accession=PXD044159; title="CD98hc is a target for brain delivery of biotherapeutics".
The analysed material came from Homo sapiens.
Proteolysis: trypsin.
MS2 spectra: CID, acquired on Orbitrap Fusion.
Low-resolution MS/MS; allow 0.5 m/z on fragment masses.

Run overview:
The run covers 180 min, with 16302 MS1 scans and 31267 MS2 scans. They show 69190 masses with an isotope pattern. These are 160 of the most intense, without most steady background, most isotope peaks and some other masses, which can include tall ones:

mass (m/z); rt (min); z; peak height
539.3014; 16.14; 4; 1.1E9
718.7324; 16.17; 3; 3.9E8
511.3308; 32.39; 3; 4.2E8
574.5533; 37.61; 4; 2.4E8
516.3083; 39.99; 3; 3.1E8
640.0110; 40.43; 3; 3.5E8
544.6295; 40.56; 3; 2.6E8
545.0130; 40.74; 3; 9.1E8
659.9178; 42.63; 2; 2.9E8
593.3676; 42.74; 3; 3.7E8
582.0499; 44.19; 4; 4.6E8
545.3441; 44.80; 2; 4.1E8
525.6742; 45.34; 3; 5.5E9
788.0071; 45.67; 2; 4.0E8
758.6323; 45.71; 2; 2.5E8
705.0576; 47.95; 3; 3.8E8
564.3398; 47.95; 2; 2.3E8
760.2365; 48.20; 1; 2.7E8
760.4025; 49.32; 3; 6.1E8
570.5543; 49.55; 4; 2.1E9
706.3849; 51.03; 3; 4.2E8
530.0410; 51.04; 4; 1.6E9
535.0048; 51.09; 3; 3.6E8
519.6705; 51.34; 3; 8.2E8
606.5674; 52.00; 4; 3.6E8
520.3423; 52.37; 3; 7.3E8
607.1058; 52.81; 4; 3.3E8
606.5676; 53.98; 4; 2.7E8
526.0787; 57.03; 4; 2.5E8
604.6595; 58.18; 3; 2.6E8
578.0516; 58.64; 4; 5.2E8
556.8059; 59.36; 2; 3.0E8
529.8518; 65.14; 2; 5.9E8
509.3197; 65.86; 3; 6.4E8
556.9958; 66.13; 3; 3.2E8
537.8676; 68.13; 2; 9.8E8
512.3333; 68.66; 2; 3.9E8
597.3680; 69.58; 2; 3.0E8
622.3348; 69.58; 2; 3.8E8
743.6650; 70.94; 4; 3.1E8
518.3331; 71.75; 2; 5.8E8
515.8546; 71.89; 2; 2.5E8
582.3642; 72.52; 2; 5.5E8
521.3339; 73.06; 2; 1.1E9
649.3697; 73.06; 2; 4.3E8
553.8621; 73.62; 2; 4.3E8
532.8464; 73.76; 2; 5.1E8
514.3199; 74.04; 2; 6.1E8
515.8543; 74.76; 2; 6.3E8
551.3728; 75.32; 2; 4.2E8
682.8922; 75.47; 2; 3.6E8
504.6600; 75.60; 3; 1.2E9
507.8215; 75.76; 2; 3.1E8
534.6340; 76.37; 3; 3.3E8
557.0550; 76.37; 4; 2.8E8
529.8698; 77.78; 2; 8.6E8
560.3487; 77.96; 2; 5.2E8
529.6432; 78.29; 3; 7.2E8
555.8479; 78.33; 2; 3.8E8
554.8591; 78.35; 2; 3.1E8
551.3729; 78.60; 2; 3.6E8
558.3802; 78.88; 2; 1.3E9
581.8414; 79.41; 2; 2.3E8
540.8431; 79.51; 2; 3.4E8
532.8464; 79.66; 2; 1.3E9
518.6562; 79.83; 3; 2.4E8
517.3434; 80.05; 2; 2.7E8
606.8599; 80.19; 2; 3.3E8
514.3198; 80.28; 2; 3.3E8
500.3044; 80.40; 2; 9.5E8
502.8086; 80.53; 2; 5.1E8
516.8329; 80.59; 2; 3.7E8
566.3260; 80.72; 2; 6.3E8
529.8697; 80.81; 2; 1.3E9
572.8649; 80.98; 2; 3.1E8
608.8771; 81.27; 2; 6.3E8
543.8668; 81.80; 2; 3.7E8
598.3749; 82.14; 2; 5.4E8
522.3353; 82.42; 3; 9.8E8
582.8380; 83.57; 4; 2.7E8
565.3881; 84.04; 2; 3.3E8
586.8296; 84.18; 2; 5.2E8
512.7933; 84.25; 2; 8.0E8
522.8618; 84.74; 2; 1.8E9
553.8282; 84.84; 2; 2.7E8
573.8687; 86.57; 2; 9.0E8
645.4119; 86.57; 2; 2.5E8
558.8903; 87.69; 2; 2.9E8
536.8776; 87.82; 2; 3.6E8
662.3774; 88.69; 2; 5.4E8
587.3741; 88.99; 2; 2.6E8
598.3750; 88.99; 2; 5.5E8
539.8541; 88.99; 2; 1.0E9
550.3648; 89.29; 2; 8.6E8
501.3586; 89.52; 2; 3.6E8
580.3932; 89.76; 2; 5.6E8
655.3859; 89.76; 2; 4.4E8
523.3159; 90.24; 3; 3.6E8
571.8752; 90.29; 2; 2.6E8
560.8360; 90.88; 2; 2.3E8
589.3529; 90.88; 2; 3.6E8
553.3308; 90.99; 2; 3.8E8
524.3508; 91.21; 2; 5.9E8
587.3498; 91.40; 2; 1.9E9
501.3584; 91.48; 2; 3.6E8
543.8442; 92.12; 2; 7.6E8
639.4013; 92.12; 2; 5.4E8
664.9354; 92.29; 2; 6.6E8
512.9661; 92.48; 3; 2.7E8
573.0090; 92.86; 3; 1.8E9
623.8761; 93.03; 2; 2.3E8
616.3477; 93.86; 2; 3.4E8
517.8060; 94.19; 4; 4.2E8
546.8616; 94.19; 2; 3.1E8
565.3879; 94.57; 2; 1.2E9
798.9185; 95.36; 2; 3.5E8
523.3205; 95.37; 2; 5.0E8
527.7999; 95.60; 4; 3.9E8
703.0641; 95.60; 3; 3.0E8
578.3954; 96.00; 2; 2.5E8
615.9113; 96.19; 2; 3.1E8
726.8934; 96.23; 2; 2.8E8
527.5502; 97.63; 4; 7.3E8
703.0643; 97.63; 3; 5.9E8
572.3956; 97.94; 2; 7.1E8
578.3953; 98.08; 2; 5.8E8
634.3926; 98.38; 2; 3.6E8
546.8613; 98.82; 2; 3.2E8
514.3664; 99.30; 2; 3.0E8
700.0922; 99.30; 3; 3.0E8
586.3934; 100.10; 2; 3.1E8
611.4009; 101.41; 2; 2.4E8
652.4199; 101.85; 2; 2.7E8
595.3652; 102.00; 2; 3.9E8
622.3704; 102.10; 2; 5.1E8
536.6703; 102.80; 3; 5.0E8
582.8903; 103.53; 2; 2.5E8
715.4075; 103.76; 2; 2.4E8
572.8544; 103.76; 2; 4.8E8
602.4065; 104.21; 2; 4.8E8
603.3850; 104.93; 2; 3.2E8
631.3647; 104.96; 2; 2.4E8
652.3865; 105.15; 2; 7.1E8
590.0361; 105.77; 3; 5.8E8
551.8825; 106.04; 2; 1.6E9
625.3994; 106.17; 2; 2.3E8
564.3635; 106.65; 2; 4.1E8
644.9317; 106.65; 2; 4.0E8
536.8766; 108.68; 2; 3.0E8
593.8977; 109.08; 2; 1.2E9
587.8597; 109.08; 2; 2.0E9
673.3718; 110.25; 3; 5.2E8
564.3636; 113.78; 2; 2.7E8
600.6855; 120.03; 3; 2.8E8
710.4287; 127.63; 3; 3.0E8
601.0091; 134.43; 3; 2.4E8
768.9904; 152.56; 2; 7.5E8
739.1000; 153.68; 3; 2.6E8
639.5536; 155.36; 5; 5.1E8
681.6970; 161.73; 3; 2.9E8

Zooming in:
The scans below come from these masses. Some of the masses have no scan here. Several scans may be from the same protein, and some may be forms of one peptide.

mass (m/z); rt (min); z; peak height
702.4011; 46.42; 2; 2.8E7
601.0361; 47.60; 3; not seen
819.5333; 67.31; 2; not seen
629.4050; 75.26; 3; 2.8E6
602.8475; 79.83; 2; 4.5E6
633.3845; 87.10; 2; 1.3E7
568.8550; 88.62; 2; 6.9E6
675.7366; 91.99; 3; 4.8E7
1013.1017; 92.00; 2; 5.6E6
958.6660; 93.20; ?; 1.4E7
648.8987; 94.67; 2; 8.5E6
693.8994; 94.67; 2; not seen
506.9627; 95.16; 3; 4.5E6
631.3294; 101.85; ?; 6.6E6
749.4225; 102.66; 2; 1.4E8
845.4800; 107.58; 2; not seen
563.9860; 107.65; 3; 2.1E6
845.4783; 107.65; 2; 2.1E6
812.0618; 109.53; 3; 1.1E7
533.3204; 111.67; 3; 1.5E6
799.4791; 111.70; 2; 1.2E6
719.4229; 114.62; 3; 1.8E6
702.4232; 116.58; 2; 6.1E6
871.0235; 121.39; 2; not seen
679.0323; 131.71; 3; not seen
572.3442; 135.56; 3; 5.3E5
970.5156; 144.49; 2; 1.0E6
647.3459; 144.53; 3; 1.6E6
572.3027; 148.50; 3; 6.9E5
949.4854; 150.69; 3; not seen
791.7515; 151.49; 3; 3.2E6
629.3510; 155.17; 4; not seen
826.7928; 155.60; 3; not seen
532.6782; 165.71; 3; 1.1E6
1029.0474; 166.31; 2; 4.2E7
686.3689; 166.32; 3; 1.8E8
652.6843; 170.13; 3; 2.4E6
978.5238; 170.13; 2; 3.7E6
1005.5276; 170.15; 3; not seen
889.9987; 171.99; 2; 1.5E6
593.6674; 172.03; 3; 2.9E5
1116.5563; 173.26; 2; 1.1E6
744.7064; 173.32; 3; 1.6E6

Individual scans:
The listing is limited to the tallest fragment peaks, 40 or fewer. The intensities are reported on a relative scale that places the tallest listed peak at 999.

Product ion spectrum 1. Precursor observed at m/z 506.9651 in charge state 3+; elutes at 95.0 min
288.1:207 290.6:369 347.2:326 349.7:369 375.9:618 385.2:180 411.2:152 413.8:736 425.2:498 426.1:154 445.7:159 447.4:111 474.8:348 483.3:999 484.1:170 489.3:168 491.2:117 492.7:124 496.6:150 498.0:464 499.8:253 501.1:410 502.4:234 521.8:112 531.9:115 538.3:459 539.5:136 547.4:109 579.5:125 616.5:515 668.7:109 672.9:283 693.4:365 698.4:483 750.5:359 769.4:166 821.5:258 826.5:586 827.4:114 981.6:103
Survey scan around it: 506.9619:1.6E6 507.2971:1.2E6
Top hit: (tmt)-PVGPLGAC(cam)IHLR, firm
Peaks accounted for: 288.1 y2; 349.7 y5 2+; 375.9 b6 2+; 385.2 y6 2+; 411.2 b7 2+; 413.8 y7 2+; 425.2 y3; 426.1 y3 M+1; 483.3 b3; 484.1 b3 M+1; 491.2 b8 2+; 501.1 precursor-H2O 3+; 538.3 y4; 547.4 y10 2+; 616.5 b10 2+; 672.9 b11 2+; 693.4 b5; 698.4 y5; 750.5 b6; 769.4 y6; 821.5 b7; 826.5 y7; 827.4 y7 M+1; 981.6 b8

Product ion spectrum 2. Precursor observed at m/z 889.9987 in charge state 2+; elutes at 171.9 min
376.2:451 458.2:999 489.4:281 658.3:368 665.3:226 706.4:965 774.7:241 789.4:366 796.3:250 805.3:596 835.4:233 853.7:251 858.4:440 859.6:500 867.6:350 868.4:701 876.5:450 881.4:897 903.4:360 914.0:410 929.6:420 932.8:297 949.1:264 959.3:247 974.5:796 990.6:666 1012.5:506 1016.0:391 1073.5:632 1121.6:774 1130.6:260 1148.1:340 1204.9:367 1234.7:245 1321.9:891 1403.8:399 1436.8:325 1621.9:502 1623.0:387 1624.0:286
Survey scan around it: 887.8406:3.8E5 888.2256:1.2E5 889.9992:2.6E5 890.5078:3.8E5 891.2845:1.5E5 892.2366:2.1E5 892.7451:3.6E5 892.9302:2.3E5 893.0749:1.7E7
Top hit: (tmt)-IDSLMNAVGC(cam)LK(tmt), firm
Peaks accounted for: 376.2 y1; 458.2 b2; 489.4 y2; 658.3 b4; 706.4 y4; 789.4 b5; 805.3 y5; 876.5 y6; 903.4 b6; 974.5 b7; 990.6 y7; 1073.5 b8; 1121.6 y8; 1130.6 b9; 1234.7 y9; 1321.9 y10; 1403.8 b11; 1436.8 y11

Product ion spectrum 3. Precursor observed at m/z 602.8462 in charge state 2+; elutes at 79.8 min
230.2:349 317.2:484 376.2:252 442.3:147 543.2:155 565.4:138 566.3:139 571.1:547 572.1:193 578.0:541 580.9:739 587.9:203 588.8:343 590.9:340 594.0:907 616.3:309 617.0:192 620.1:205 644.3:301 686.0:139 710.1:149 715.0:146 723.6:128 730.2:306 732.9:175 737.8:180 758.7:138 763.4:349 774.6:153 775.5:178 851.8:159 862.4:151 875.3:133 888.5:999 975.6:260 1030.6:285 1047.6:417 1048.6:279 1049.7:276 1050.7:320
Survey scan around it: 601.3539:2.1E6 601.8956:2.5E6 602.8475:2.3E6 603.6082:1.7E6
Top hit: (tmt)-SPFTTPIGR, fair
Peaks accounted for: 317.2 b1; 442.3 y4; 543.2 y5 or b3-H2O; 594.0 precursor-H2O 2+; 644.3 y6; 763.4 b5; 888.5 y8; 1030.6 b8

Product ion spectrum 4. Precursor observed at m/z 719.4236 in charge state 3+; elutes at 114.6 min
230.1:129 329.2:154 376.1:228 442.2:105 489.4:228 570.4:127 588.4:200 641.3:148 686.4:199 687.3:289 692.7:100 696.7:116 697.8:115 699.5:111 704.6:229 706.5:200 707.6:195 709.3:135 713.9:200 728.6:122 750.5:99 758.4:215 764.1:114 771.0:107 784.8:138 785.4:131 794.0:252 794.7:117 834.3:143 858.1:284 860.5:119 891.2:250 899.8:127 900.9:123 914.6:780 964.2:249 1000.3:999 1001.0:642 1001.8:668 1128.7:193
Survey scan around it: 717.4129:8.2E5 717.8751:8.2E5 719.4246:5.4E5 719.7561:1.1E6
Top hit: (tmt)-VLQAGSSRPWQEVLK(tmt), firm
Peaks accounted for: 329.2 b1; 376.1 y1; 442.2 b2; 489.4 y2; 570.4 b3; 588.4 y3; 641.3 b4; 686.4 y9 2+; 758.4 y11 2+; 784.8 b12 2+ or y12-H2O 2+; 785.4 b6; 794.0 y12 2+; 834.3 b13 2+; 858.1 y13 2+; 891.2 b14 2+; 914.6 y14 2+; 1128.7 y7

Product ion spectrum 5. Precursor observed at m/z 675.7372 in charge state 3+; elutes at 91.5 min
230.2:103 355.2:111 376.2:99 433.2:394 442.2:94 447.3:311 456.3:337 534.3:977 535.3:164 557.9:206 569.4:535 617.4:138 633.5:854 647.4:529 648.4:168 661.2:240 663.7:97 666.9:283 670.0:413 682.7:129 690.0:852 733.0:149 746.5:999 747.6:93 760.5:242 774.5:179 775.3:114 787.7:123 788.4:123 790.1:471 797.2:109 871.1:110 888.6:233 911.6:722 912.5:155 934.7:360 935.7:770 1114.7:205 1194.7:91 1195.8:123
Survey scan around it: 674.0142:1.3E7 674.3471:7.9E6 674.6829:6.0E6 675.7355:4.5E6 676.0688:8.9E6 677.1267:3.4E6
Top hit: (tmt)-RQLFHPEQLITGK(tmt), fair or (tmt)-RQIFHPEQLITGK(tmt), speculative
Fragments explained for the first candidate: 376.2 y1; 433.2 y2; 456.3 b5 2+; 534.3 y3; 535.3 y3 M+1; 557.9 y8 2+; 569.4 b7 2+; 617.4 y9-H2O 2+; 633.5 b8 2+; 647.4 y4; 648.4 y4 M+1; 670.0 precursor-H2O 3+; 690.0 b9 2+; 746.5 b10 2+; 760.5 y5; 774.5 b4; 775.3 b4 M+1; 788.4 b11-NH3 2+ or b11-H2O 2+; 797.2 b11 2+; 888.6 y6; 911.6 b5; 912.5 b5 M+1; 1114.7 y8

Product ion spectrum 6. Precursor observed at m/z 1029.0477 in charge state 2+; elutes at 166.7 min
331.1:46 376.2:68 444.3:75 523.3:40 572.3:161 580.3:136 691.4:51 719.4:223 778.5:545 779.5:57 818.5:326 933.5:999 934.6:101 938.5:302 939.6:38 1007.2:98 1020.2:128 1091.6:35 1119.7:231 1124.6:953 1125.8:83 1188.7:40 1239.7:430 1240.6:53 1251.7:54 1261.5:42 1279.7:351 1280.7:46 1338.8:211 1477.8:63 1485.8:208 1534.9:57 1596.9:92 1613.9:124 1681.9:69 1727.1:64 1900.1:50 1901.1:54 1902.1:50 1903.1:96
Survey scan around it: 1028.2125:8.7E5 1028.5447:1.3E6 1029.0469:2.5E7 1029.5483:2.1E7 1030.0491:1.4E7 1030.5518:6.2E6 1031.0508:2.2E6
Top hit: (tmt)-TIQFVDWC(cam)PTGFK(tmt), firm
Peaks accounted for: 331.1 b1; 376.2 y1; 444.3 b2; 523.3 y2; 572.3 b3; 580.3 y3; 691.4 a4; 719.4 b4; 778.5 y5; 779.5 y5 M+1; 818.5 b5; 933.5 b6; 934.6 b6 M+1; 938.5 y6; 939.6 y6 M+1; 1020.2 precursor-H2O 2+; 1091.6 a7; 1119.7 b7; 1124.6 y7; 1125.8 y7 M+1; 1239.7 y8; 1240.6 y8 M+1; 1251.7 a8; 1261.5 b8-H2O; 1279.7 b8; 1280.7 b8 M+1; 1338.8 y9; 1477.8 b10; 1485.8 y10; 1534.9 b11; 1596.9 y11-NH3; 1613.9 y11; 1681.9 b12; 1727.1 y12

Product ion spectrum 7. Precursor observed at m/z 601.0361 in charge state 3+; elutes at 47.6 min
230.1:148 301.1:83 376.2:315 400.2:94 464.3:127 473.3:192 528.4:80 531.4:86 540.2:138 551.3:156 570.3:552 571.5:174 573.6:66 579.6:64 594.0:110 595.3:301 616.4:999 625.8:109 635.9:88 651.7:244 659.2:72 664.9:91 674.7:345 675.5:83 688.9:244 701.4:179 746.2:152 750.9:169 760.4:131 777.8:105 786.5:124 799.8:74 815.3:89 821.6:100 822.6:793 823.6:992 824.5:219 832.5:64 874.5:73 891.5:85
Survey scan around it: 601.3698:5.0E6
Top hit: (tmt)-AVMQSQK(tmt)PPK(tmt), firm
Peaks accounted for: 301.1 b1; 376.2 y1; 400.2 b2; 464.3 y4 2+; 473.3 y2; 528.4 y5 2+; 531.4 b3; 570.3 y3; 571.5 y3 M+1; 595.3 precursor-H2O 3+; 616.4 b7 2+; 635.9 y7 2+; 659.2 b4; 664.9 b8 2+; 701.4 y8 2+; 746.2 b5; 750.9 y9 2+; 874.5 b6

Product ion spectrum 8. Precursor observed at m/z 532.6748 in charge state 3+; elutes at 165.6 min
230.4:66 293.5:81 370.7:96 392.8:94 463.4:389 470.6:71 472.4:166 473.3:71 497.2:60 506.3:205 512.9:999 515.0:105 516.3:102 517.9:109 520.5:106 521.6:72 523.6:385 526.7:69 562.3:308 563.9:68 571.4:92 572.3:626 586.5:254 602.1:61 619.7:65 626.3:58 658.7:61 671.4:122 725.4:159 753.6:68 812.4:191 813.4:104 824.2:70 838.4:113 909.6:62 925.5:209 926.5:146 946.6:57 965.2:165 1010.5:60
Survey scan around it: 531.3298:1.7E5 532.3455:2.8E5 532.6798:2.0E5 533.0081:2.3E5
Top hit: (ac)-M(ox)AVLLLLLRALRR, speculative
Peaks accounted for: 392.8 y6 2+; 463.4 b8 2+; 506.3 y8 2+; 526.7 precursor-H2O 3+; 562.3 y9 2+; 671.4 y5; 812.4 b7; 813.4 b7 M+1; 925.5 b8; 926.5 b8 M+1; 1010.5 y8

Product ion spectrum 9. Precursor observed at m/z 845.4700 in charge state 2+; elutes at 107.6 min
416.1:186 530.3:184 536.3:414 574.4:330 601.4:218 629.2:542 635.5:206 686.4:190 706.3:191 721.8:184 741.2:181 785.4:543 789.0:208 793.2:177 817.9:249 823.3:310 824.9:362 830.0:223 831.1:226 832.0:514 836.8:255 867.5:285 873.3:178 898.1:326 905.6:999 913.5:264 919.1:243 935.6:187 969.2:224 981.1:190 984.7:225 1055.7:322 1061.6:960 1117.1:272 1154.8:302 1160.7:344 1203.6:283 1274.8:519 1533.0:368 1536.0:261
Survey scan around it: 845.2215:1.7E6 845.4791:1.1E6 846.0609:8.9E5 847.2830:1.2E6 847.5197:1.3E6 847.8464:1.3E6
Top hit: (tmt)-WNVGVQAAVC(cam)K(tmt), good
Peaks accounted for: 416.1 b1; 530.3 b2; 536.3 y2; 601.4 a3; 629.2 b3; 635.5 y3; 686.4 b4; 706.3 y4; 785.4 b5; 836.8 precursor-H2O 2+; 905.6 y6; 913.5 b6; 984.7 b7; 1055.7 b8; 1061.6 y8; 1154.8 b9; 1160.7 y9; 1274.8 y10

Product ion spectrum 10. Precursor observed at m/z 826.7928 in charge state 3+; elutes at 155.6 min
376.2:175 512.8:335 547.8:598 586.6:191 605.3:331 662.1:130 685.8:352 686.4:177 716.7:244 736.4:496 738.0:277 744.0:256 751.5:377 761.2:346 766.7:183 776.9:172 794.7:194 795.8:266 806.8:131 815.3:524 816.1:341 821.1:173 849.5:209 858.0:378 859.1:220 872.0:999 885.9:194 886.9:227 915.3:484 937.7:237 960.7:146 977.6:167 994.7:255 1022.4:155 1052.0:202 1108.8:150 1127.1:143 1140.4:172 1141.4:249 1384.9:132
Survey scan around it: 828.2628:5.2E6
Top hit: (tmt)-PK(tmt)PTPDYLMQLMNDK(tmt), firm
Peaks accounted for: 376.2 y1; 547.8 b6 2+; 605.3 y3; 685.8 b8 2+; 736.4 y4; 751.5 b9 2+; 815.3 b10 2+; 821.1 precursor-H2O 3+; 849.5 y5; 872.0 b11 2+; 937.7 b12 2+; 977.6 y6; 994.7 b13 2+; 1052.0 b14 2+; 1108.8 y7; 1384.9 y9

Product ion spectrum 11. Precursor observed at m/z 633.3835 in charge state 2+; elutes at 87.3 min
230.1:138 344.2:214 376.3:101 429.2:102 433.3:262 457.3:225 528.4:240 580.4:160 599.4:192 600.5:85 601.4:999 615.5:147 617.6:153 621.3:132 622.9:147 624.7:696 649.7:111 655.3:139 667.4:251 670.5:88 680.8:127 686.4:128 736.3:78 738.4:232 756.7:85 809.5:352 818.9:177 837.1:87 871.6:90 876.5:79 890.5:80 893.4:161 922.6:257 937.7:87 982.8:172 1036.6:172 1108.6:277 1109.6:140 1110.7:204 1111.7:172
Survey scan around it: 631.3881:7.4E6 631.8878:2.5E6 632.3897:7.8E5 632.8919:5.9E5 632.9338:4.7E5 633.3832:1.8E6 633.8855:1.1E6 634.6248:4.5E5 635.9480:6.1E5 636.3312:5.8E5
Top hit: (tmt)-NLAASFGK(tmt), firm
Peaks accounted for: 344.2 b1; 376.3 y1; 429.2 a2; 433.3 y2; 457.3 b2; 528.4 b3; 580.4 y3; 599.4 b4; 600.5 b4 M+1; 624.7 precursor-H2O 2+; 667.4 y4; 686.4 b5; 738.4 y5; 809.5 y6; 890.5 b7; 922.6 y7

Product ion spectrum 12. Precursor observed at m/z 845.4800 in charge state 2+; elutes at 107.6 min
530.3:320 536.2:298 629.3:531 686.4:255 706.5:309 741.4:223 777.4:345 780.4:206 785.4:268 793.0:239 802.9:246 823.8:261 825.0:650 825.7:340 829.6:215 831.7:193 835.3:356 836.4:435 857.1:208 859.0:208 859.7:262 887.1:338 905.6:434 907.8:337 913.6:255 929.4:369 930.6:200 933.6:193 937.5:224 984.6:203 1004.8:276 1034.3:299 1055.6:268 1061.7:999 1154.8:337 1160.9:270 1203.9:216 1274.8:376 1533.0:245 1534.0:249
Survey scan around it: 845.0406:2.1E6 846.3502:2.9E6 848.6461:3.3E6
The same precursor as scan 9 and at about the same time. Shared peaks include scan 9's b8, b9, y2, y4, y6, y8, y9 and y10.
Top hit: (tmt)-WNVGVQAAVC(cam)K(tmt), firm
Peaks accounted for: 530.3 b2; 536.2 y2; 629.3 b3; 686.4 b4; 706.5 y4; 777.4 y5; 785.4 b5; 836.4 precursor-H2O 2+; 905.6 y6; 913.6 b6; 984.6 b7; 1004.8 y7; 1055.6 b8; 1061.7 y8; 1154.8 b9; 1160.9 y9; 1274.8 y10

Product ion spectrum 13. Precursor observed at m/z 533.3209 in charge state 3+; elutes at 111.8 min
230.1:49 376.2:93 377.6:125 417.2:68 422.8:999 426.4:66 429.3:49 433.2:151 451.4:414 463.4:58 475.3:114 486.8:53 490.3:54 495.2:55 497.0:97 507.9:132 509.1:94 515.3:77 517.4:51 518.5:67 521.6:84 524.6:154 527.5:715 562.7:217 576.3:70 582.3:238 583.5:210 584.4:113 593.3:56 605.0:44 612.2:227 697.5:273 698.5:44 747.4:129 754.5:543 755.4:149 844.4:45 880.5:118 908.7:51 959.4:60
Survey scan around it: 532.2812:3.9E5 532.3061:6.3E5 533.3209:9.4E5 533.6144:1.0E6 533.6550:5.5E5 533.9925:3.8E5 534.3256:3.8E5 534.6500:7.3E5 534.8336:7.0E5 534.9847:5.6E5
Top hit: (tmt)-GALLLGPPGC(cam)GK(tmt), firm
Peaks accounted for: 376.2 y1; 377.6 b6 2+; 417.2 b7-H2O 2+; 422.8 y6 2+; 426.4 b7 2+; 433.2 y2; 451.4 y7 2+; 475.3 b8 2+; 507.9 y8 2+; 527.5 precursor-H2O 3+; 576.3 y3-NH3; 593.3 y3; 697.5 b5; 698.5 b5 M+1; 747.4 y5; 754.5 b6; 755.4 b6 M+1; 844.4 y6

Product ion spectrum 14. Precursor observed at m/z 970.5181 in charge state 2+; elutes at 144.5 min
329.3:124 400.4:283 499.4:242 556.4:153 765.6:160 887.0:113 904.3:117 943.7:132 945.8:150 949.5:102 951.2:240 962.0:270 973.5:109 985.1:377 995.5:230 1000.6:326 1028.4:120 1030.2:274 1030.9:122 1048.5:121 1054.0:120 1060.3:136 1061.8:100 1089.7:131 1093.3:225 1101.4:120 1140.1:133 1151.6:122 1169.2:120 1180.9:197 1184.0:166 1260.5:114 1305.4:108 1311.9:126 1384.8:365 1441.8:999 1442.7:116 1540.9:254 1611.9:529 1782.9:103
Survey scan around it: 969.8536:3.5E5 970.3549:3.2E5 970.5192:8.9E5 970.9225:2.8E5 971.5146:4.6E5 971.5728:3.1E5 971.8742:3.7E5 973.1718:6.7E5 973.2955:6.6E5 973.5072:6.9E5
Top hit: (tmt)-VAVGPNTVMSFYNGVR, good
Peaks accounted for: 329.3 b1; 400.4 b2; 499.4 b3; 556.4 b4; 949.5 b8-H2O; 973.5 y8; 1384.8 y12; 1441.8 y13; 1442.7 y13 M+1; 1540.9 y14; 1611.9 y15

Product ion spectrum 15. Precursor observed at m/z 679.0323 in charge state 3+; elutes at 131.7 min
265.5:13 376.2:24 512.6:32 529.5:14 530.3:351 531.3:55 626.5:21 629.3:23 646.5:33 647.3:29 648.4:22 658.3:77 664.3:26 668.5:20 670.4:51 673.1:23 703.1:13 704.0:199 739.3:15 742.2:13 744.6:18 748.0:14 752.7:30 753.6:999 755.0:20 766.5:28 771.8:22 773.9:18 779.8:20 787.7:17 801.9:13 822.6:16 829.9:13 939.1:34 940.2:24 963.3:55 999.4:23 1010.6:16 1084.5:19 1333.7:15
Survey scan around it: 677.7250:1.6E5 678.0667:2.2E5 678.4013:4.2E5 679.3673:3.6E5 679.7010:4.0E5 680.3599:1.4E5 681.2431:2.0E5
Top hit: (tmt)-SINC(cam)C(cam)VGLC(cam)LVPGK(tmt), good
Peaks accounted for: 376.2 y1; 530.3 y3; 531.3 y3 M+1; 629.3 y4; 673.1 precursor-H2O 3+; 704.0 b10 2+; 753.6 b11 2+; 963.3 b6

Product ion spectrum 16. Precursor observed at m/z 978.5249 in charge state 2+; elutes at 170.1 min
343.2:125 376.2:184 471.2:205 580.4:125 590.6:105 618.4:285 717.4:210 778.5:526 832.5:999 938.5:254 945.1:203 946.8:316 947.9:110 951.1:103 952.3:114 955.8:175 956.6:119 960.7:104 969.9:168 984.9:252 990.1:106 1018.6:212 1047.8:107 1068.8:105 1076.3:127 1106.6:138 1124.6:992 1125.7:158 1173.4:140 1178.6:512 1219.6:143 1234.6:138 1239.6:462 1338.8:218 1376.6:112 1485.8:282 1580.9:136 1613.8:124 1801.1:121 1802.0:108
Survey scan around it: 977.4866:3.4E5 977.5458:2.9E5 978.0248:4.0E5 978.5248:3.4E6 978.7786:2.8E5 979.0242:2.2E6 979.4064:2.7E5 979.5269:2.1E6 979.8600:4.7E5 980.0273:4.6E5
Compared with scan 6, the neutral mass is about 101.05 Da lighter. Shared peaks include that scan's y3, y5, y6, y7, y8, y9, y10 and y11. Shifted by that mass: that scan's b2 to 343.2 (b1 here), b3 to 471.2 (b2 here), b4 to 618.4 (b3 here), b5 to 717.4 (b4 here), b6 to 832.5 (b5 here).
Top hit: (tmt)-IQFVDWC(cam)PTGFK(tmt), firm
Peaks accounted for: 343.2 b1; 376.2 y1; 471.2 b2; 580.4 y3; 590.6 a3; 618.4 b3; 717.4 b4; 778.5 y5; 832.5 b5; 938.5 y6; 1018.6 b6; 1106.6 y7-H2O; 1124.6 y7; 1125.7 y7 M+1; 1178.6 b7; 1239.6 y8; 1338.8 y9; 1376.6 b9; 1485.8 y10; 1580.9 b11; 1613.8 y11

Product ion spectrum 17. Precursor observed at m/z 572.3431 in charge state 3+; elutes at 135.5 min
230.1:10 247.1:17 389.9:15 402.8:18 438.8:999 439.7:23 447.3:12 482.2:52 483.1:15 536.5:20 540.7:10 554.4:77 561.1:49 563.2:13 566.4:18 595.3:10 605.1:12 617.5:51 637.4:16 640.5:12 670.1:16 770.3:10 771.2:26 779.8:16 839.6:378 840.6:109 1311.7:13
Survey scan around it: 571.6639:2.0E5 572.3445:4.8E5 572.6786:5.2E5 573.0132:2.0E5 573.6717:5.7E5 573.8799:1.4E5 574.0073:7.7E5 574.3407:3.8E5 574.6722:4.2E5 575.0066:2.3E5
Top hit: (tmt)-RVLYDPFLPPLR, good
Peaks accounted for: 438.8 b5 2+; 482.2 y4; 483.1 y4 M+1; 561.1 b7 2+; 617.5 b8 2+; 771.2 b11 2+; 839.6 y7; 840.6 y7 M+1

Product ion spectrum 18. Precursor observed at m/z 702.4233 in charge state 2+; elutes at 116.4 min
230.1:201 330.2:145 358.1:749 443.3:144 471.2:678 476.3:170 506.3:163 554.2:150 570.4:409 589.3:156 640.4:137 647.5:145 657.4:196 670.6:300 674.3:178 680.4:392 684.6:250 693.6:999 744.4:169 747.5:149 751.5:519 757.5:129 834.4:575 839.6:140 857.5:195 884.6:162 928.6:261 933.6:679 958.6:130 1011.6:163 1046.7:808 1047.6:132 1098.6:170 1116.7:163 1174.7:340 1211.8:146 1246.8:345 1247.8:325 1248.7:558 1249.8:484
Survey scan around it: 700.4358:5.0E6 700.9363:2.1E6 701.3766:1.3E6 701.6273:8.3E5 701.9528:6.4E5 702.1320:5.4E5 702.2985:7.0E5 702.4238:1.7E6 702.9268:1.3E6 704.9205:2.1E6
Top hit: (tmt)-QIVSSITASLR, firm
Peaks accounted for: 330.2 a1; 358.1 b1; 443.3 a2; 471.2 b2; 570.4 b3; 640.4 b4-NH3; 657.4 b4; 693.6 precursor-H2O 2+; 744.4 b5; 747.5 y7; 834.4 y8; 839.6 b6-H2O; 857.5 b6; 933.6 y9; 958.6 b7; 1011.6 b8-H2O; 1046.7 y10; 1047.6 y10 M+1; 1098.6 b9-H2O; 1116.7 b9; 1211.8 b10-H2O

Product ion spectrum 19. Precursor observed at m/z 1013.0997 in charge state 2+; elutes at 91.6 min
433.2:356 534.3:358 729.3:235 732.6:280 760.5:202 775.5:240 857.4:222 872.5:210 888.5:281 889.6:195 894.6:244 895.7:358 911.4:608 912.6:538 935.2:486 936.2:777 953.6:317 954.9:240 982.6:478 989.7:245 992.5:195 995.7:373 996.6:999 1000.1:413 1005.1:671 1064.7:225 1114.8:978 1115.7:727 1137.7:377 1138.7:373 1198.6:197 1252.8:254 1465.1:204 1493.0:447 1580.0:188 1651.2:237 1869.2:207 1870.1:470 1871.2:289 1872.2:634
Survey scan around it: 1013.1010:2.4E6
Top hit: (tmt)-RQLFHPEQLITGK(tmt), tentative or (tmt)-RQIFHPEQLITGK(tmt), speculative
Fragments explained for the first candidate: 433.2 y2; 534.3 y3; 760.5 y5; 888.5 y6; 889.6 y6 M+1; 894.6 b5-NH3; 911.4 b5; 1005.1 precursor-NH3 2+; 1114.8 y8; 1115.7 y8 M+1; 1137.7 b7

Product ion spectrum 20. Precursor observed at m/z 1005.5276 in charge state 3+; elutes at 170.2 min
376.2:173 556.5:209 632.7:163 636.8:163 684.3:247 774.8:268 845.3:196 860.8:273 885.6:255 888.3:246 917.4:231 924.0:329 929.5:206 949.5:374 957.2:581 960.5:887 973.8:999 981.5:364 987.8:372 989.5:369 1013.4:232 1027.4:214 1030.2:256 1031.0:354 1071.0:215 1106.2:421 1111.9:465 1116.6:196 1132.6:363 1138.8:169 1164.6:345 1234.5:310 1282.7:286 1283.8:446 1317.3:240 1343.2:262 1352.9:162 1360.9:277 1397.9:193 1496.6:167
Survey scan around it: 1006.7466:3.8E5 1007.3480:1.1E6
Top hit: none found

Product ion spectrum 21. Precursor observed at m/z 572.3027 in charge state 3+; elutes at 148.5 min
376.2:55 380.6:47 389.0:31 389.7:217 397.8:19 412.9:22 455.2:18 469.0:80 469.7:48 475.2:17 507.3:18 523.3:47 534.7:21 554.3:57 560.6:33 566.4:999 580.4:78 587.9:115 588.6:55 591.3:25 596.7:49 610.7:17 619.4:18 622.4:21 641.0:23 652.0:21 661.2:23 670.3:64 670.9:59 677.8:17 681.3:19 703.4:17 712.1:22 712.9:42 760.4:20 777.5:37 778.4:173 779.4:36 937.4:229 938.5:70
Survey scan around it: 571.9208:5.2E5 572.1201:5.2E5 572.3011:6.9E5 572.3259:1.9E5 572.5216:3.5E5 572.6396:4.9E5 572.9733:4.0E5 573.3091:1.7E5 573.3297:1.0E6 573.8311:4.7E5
Relative to scan 16, the neutral mass is about 241.15 Da lighter. The peaks in common include scan 16's y1, y3 and y5. Shifted by that mass: that scan's b5 to 591.3 (b3 here), b6 to 777.5 (b4 here), b7 to 937.4 (b5 here).
Top hit: (tmt)-FVDWC(cam)PTGFK(tmt), firm
Peaks accounted for: 376.2 y1; 389.7 y5 2+; 523.3 y2; 566.4 precursor-H2O 3+; 580.4 y3; 587.9 b8-H2O 2+; 591.3 b3; 596.7 b8 2+; 777.5 b4; 778.4 y5; 779.4 y5 M+1; 937.4 b5

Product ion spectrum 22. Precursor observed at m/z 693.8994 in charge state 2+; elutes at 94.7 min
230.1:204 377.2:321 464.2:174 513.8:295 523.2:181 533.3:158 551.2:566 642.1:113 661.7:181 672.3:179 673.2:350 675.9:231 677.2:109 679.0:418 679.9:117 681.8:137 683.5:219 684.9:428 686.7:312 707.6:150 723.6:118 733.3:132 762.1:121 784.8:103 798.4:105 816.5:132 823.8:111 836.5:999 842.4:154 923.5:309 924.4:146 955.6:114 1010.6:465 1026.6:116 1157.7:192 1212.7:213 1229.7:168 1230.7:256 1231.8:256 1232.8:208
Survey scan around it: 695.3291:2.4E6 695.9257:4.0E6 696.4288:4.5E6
Top hit: (tmt)-FSSPPPLAVSR, firm
Peaks accounted for: 377.2 b1; 464.2 b2; 523.2 a3; 533.3 b3-H2O; 551.2 b3; 684.9 precursor-H2O 2+; 836.5 y8; 842.4 b6; 923.5 y9; 924.4 y9 M+1; 955.6 b7; 1010.6 y10; 1026.6 b8; 1212.7 b10

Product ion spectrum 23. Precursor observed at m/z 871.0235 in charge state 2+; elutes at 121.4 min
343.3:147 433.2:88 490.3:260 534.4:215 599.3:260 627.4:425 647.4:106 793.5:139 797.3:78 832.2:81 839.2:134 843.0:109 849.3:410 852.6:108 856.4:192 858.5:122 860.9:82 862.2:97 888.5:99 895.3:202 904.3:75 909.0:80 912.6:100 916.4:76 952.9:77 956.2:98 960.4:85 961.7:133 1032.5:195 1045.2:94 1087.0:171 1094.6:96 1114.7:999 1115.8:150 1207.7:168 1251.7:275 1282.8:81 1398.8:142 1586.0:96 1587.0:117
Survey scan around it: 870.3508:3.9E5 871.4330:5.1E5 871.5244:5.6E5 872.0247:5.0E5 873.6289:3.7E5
Top hit: (tmt)-LFHPEQLITGK(tmt), fair or (tmt)-IFHPEQLITGK(tmt), speculative
Fragments explained for the first candidate: 343.3 b1; 433.2 y2; 490.3 b2; 534.4 y3; 599.3 a3; 627.4 b3; 647.4 y4; 862.2 precursor-H2O 2+; 888.5 y6; 1094.6 b7; 1114.7 y8; 1115.8 y8 M+1; 1207.7 b8; 1251.7 y9; 1398.8 y10

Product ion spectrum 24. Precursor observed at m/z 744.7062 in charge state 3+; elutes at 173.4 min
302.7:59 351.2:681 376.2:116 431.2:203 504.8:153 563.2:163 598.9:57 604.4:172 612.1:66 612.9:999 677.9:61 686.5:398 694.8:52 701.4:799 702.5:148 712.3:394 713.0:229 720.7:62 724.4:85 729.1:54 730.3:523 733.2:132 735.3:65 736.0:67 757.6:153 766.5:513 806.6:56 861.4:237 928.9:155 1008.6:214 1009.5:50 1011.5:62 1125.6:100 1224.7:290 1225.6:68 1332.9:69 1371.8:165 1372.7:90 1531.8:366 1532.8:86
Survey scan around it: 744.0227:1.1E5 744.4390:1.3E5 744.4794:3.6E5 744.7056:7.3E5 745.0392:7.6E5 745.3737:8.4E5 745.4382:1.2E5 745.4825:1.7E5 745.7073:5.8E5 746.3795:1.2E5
Top hit: (tmt)-LMEMYNNVFC(cam)PPMK(tmt), firm
Peaks accounted for: 302.7 y3 2+; 351.2 y4 2+; 376.2 y1; 431.2 y5 2+; 504.8 y6 2+; 563.2 b7 2+; 604.4 y3; 612.9 b8 2+; 686.5 b9 2+; 701.4 y4; 702.5 y4 M+1; 757.6 b10-H2O 2+; 766.5 b10 2+; 861.4 y5; 928.9 b13 2+; 1008.6 y6; 1009.5 y6 M+1; 1011.5 b6; 1125.6 b7; 1224.7 b8; 1225.6 b8 M+1; 1371.8 b9; 1372.7 b9 M+1; 1531.8 b10; 1532.8 b10 M+1

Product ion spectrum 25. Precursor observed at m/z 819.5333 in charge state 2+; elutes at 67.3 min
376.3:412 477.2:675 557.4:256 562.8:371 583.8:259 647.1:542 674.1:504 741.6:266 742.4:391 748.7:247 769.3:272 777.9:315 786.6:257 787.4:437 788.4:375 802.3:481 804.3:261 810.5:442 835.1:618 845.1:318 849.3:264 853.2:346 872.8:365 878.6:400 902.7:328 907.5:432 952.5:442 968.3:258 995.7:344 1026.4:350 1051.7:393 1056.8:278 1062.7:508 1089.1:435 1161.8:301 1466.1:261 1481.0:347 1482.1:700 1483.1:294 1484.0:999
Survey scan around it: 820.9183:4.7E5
Top hit: (tmt)-K(tmt)YQIAVTK(tmt), good or (tmt)-K(tmt)YQLAVTK(tmt), speculative
Fragments explained for the first candidate: 376.3 y1; 477.2 y2; 810.5 precursor-H2O 2+; 878.6 b3; 1051.7 y7; 1062.7 b5; 1161.8 b6

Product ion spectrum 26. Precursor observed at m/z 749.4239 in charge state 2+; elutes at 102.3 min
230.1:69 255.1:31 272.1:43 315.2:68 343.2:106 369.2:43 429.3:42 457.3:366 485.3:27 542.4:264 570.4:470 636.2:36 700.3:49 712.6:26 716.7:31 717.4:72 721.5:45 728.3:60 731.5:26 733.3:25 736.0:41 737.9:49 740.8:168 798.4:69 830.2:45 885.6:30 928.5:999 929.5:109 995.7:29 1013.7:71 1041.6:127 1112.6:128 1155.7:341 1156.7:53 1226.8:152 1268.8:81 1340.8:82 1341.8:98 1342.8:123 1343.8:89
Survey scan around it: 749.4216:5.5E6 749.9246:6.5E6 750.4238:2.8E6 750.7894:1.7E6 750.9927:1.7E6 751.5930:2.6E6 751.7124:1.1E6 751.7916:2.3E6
Top hit: (tmt)-LNIPMSQVNPR, firm
Peaks accounted for: 255.1 y2-NH3; 272.1 y2; 315.2 a1; 343.2 b1; 369.2 y3-NH3; 429.3 a2; 457.3 b2; 485.3 y4; 542.4 a3; 570.4 b3; 700.3 y6; 798.4 b5; 885.6 b6; 928.5 y8; 929.5 y8 M+1; 1013.7 b7; 1041.6 y9; 1112.6 b8; 1155.7 y10; 1156.7 y10 M+1; 1226.8 b9

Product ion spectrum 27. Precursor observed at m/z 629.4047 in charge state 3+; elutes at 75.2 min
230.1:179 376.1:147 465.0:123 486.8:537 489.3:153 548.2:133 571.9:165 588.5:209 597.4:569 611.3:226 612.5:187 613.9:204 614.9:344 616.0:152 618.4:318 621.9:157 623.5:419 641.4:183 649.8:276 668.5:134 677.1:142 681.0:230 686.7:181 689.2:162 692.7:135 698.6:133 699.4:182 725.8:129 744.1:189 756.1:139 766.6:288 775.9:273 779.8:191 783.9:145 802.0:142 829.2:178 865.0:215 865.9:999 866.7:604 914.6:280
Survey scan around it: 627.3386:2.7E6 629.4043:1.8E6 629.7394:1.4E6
Top hit: (tmt)-GINTK(tmt)PTQVLK(tmt), firm
Peaks accounted for: 376.1 y1; 486.8 b5 2+; 489.3 y2; 588.5 y3; 597.4 b4-H2O; 623.5 precursor-H2O 3+; 699.4 b9 2+ or y4-NH3; 744.1 y9 2+; 756.1 b10 2+; 914.6 y6

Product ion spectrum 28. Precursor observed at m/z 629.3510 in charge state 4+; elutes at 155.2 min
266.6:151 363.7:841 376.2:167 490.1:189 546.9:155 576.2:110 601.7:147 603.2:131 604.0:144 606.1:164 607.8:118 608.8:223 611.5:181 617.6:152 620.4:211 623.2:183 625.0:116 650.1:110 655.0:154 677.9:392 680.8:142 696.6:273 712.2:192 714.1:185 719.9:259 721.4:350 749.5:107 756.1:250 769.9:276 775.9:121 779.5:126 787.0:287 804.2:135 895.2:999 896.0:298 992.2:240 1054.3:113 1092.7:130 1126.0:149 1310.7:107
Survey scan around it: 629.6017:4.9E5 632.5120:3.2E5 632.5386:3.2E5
Top hit: (tmt)-RQPDSYFSVLNAFIDRK(tmt), firm
Peaks accounted for: 363.7 b4 2+; 376.2 y1; 490.1 y6 2+; 546.9 y7 2+; 603.2 y8 2+; 606.1 b8 2+; 611.5 b3; 625.0 precursor-H2O 4+; 696.6 y10 2+; 712.2 b10 2+; 714.1 b16 3+; 769.9 y11 2+; 804.2 b12 2+; 895.2 y13 2+; 992.2 b15 2+ or y15-H2O 2+; 1092.7 y7

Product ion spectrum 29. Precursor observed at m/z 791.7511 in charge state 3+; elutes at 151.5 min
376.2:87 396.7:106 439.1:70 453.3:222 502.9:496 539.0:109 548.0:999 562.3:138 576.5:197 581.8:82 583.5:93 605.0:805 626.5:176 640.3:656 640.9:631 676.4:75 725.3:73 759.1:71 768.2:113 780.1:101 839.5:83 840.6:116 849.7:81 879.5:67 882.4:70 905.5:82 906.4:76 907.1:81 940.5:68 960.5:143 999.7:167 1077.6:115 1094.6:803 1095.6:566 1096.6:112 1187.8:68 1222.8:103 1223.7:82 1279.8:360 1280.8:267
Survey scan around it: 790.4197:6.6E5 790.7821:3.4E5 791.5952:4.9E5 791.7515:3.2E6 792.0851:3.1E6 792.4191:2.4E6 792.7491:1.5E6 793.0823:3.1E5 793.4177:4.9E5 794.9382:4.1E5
Top hit: (tmt)-DFHYIVFGAPGTYNWK(tmt), firm
Peaks accounted for: 376.2 y1; 396.7 b4 2+; 453.3 b5 2+; 502.9 b6 2+; 548.0 y7 2+; 562.3 y2; 576.5 b7 2+; 583.5 y8 2+; 605.0 b8 2+; 640.3 b9 2+; 759.1 b12-H2O 2+; 768.2 b12 2+; 839.5 y4; 840.6 b13-H2O 2+; 849.7 b13 2+; 905.5 b5; 940.5 y5; 999.7 b15 2+; 1077.6 y7-NH3; 1094.6 y7; 1095.6 y7 M+1; 1222.8 y9; 1223.7 y9 M+1; 1279.8 b9; 1280.8 b9 M+1

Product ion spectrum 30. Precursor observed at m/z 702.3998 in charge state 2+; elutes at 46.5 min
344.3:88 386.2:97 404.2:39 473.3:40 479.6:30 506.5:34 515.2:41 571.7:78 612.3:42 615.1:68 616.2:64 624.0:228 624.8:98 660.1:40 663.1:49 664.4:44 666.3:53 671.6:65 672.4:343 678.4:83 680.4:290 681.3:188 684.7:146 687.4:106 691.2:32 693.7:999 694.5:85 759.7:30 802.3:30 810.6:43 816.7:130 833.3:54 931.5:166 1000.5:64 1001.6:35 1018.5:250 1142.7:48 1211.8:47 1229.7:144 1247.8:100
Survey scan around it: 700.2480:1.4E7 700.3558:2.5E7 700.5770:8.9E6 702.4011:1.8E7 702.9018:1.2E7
Top hit: (tmt)-RSPTWTALSR, firm
Peaks accounted for: 386.2 b1; 473.3 b2; 693.7 precursor-H2O 2+; 931.5 y8; 1000.5 y9-H2O; 1001.6 y9-H2O M+1; 1018.5 y9; 1142.7 b8; 1211.8 b9-H2O; 1229.7 b9

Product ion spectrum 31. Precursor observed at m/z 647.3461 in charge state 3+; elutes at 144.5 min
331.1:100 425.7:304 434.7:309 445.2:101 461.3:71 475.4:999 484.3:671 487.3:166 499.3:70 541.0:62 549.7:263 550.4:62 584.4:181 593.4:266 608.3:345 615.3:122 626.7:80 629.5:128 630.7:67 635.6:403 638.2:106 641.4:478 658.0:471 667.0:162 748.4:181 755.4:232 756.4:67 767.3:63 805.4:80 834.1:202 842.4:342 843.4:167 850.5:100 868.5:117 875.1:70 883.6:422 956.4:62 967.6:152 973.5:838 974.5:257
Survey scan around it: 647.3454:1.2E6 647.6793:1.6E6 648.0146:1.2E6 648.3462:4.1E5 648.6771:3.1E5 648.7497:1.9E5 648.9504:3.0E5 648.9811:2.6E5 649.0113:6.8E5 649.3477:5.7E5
Top hit: (tmt)-VAVGPNTVMSFYNGVR, firm
Peaks accounted for: 331.1 y3; 445.2 y4; 475.4 b8-H2O 2+; 484.3 b8 2+; 487.3 y8 2+; 499.3 b3; 541.0 b9-H2O 2+; 549.7 b9 2+; 584.4 b10-H2O 2+; 593.4 b10 2+; 608.3 y5; 641.4 precursor-H2O 3+; 658.0 b11-H2O 2+; 667.0 b11 2+; 748.4 b12 2+; 755.4 y6; 756.4 y6 M+1; 805.4 b13 2+; 834.1 b14 2+; 842.4 y7; 843.4 y7 M+1; 850.5 b7-H2O; 868.5 b7; 883.6 b15 2+; 956.4 y8-NH3; 967.6 b8; 973.5 y8; 974.5 y8 M+1

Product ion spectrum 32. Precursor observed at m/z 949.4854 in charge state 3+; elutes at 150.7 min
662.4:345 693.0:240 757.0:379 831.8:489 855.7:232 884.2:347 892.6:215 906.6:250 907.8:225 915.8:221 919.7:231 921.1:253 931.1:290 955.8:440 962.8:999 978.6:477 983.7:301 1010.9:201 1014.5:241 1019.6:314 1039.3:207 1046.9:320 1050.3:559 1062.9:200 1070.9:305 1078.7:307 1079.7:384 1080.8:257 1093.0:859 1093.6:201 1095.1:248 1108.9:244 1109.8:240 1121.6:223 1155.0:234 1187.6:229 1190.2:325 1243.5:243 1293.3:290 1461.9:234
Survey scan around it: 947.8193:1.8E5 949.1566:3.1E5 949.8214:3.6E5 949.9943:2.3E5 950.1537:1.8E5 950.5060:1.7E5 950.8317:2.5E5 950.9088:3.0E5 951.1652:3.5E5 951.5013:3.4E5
Top hit: (tmt)-HTLPVVC(cam)TC(cam)SPADVQAAFSTIVSR selected as M+1, speculative or (tmt)-HTLPVVC(cam)TC(cam)SPADVQ(deam)AAFSTIVSR, speculative
Fragments explained for the first candidate: 662.4 y6; 693.0 b10 2+; 884.2 b14 2+; 983.7 b16 2+; 1079.7 y10; 1080.8 y10 M+1; 1093.0 b18 2+; 1243.5 b21 2+; 1461.9 y14

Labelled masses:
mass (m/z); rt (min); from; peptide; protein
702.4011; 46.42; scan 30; (tmt)-RSPTWTALSR; ATP1A2
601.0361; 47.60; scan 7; (tmt)-AVMQSQK(tmt)PPK(tmt); SMC6
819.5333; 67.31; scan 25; (tmt)-K(tmt)YQIAVTK(tmt); SMC1A (or a close relative)
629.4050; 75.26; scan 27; (tmt)-GINTK(tmt)PTQVLK(tmt); ITGA6
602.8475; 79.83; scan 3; (tmt)-SPFTTPIGR (uncertain); DHX29, if the peptide is right
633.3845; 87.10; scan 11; (tmt)-NLAASFGK(tmt); DLD
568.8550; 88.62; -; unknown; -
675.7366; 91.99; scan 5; (tmt)-RQLFHPEQLITGK(tmt) (I or L uncertain); TUBA1A (or a close relative)
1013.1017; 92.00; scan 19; (tmt)-RQLFHPEQLITGK(tmt) (only a guess); TUBA1A (or a close relative), if the peptide is right
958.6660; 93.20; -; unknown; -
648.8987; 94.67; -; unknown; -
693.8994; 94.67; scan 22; (tmt)-FSSPPPLAVSR; RASGRF2
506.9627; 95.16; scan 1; (tmt)-PVGPLGAC(cam)IHLR; SMC6
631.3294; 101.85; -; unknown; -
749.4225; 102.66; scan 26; (tmt)-LNIPMSQVNPR; ATP1A2
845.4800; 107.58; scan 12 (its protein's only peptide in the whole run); (tmt)-WNVGVQAAVC(cam)K(tmt); SVEP1 (rests on one peptide)
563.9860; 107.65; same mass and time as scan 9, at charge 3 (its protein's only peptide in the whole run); (tmt)-WNVGVQAAVC(cam)K(tmt); SVEP1 (rests on one peptide)
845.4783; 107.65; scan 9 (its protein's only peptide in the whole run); (tmt)-WNVGVQAAVC(cam)K(tmt); SVEP1 (rests on one peptide)
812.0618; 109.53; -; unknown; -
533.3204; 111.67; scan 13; (tmt)-GALLLGPPGC(cam)GK(tmt); SPG7
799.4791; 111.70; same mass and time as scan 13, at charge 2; (tmt)-GALLLGPPGC(cam)GK(tmt); SPG7
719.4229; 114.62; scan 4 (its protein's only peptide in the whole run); (tmt)-VLQAGSSRPWQEVLK(tmt); ACE (rests on one peptide)
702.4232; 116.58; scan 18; (tmt)-QIVSSITASLR; TUBA1A (or a close relative)
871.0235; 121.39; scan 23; (tmt)-LFHPEQLITGK(tmt) (I or L uncertain); TUBA1A (or a close relative)
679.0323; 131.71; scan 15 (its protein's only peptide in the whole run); (tmt)-SINC(cam)C(cam)VGLC(cam)LVPGK(tmt); C2CD4C (rests on one peptide)
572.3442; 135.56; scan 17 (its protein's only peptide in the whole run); (tmt)-RVLYDPFLPPLR; CA11 (rests on one peptide)
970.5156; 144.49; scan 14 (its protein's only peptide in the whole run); (tmt)-VAVGPNTVMSFYNGVR; SETD7 (rests on one peptide)
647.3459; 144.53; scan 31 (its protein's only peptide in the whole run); (tmt)-VAVGPNTVMSFYNGVR; SETD7 (rests on one peptide)
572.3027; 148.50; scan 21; (tmt)-FVDWC(cam)PTGFK(tmt); TUBA1A (or a close relative)
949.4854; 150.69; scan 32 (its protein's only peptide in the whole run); (tmt)-HTLPVVC(cam)TC(cam)SPADVQAAFSTIVSR selected as M+1 (only a guess); PACS2, if the peptide is right (rests on one peptide)
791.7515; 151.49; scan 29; (tmt)-DFHYIVFGAPGTYNWK(tmt); ITGA6
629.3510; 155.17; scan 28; (tmt)-RQPDSYFSVLNAFIDRK(tmt); ATG4B
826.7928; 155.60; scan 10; (tmt)-PK(tmt)PTPDYLMQLMNDK(tmt); QKI
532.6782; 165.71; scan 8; (ac)-M(ox)AVLLLLLRALRR (only a guess); SPG7, if the peptide is right
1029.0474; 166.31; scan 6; (tmt)-TIQFVDWC(cam)PTGFK(tmt); TUBA1A (or a close relative)
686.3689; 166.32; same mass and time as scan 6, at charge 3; (tmt)-TIQFVDWC(cam)PTGFK(tmt); TUBA1A (or a close relative)
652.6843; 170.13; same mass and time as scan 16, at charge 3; (tmt)-IQFVDWC(cam)PTGFK(tmt); TUBA1A (or a close relative)
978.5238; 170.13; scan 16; (tmt)-IQFVDWC(cam)PTGFK(tmt); TUBA1A (or a close relative)
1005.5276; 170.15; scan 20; unknown; -
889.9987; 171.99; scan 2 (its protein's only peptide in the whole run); (tmt)-IDSLMNAVGC(cam)LK(tmt); ODF2 (rests on one peptide)
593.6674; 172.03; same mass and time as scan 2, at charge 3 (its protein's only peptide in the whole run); (tmt)-IDSLMNAVGC(cam)LK(tmt); ODF2 (rests on one peptide)
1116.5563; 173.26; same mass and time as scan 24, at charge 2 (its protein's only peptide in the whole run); (tmt)-LMEMYNNVFC(cam)PPMK(tmt); SRGAP2 (or a close relative) (rests on one peptide)
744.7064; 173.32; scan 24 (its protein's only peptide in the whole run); (tmt)-LMEMYNNVFC(cam)PPMK(tmt); SRGAP2 (or a close relative) (rests on one peptide)

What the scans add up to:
- Scans 1 and 7: 2 peptides of Structural maintenance of chromosomes protein 6 (SMC6, Q96SB8). These scans cover residues 504-515 and 622-631 of its 1091 residues.
- Scans 5, 6, 16, 18, 21 and 23: 6 peptides of Tubulin alpha-1A chain (TUBA1A, Q71U36). These scans cover residues 84-96, 233-243 and 340-352 of its 451 residues. Each could also come from a close relative. Scan 19 may belong here too.
- Scans 26 and 30: 2 peptides of Sodium/potassium-transporting ATPase subunit alpha-2 (ATP1A2, P50993). These scans cover residues 412-421 and 645-655 of its 1020 residues.
- Scans 27 and 29: 2 peptides of Integrin alpha-6 (ITGA6, P23229). These scans cover residues 199-214 and 455-465 of its 1130 residues.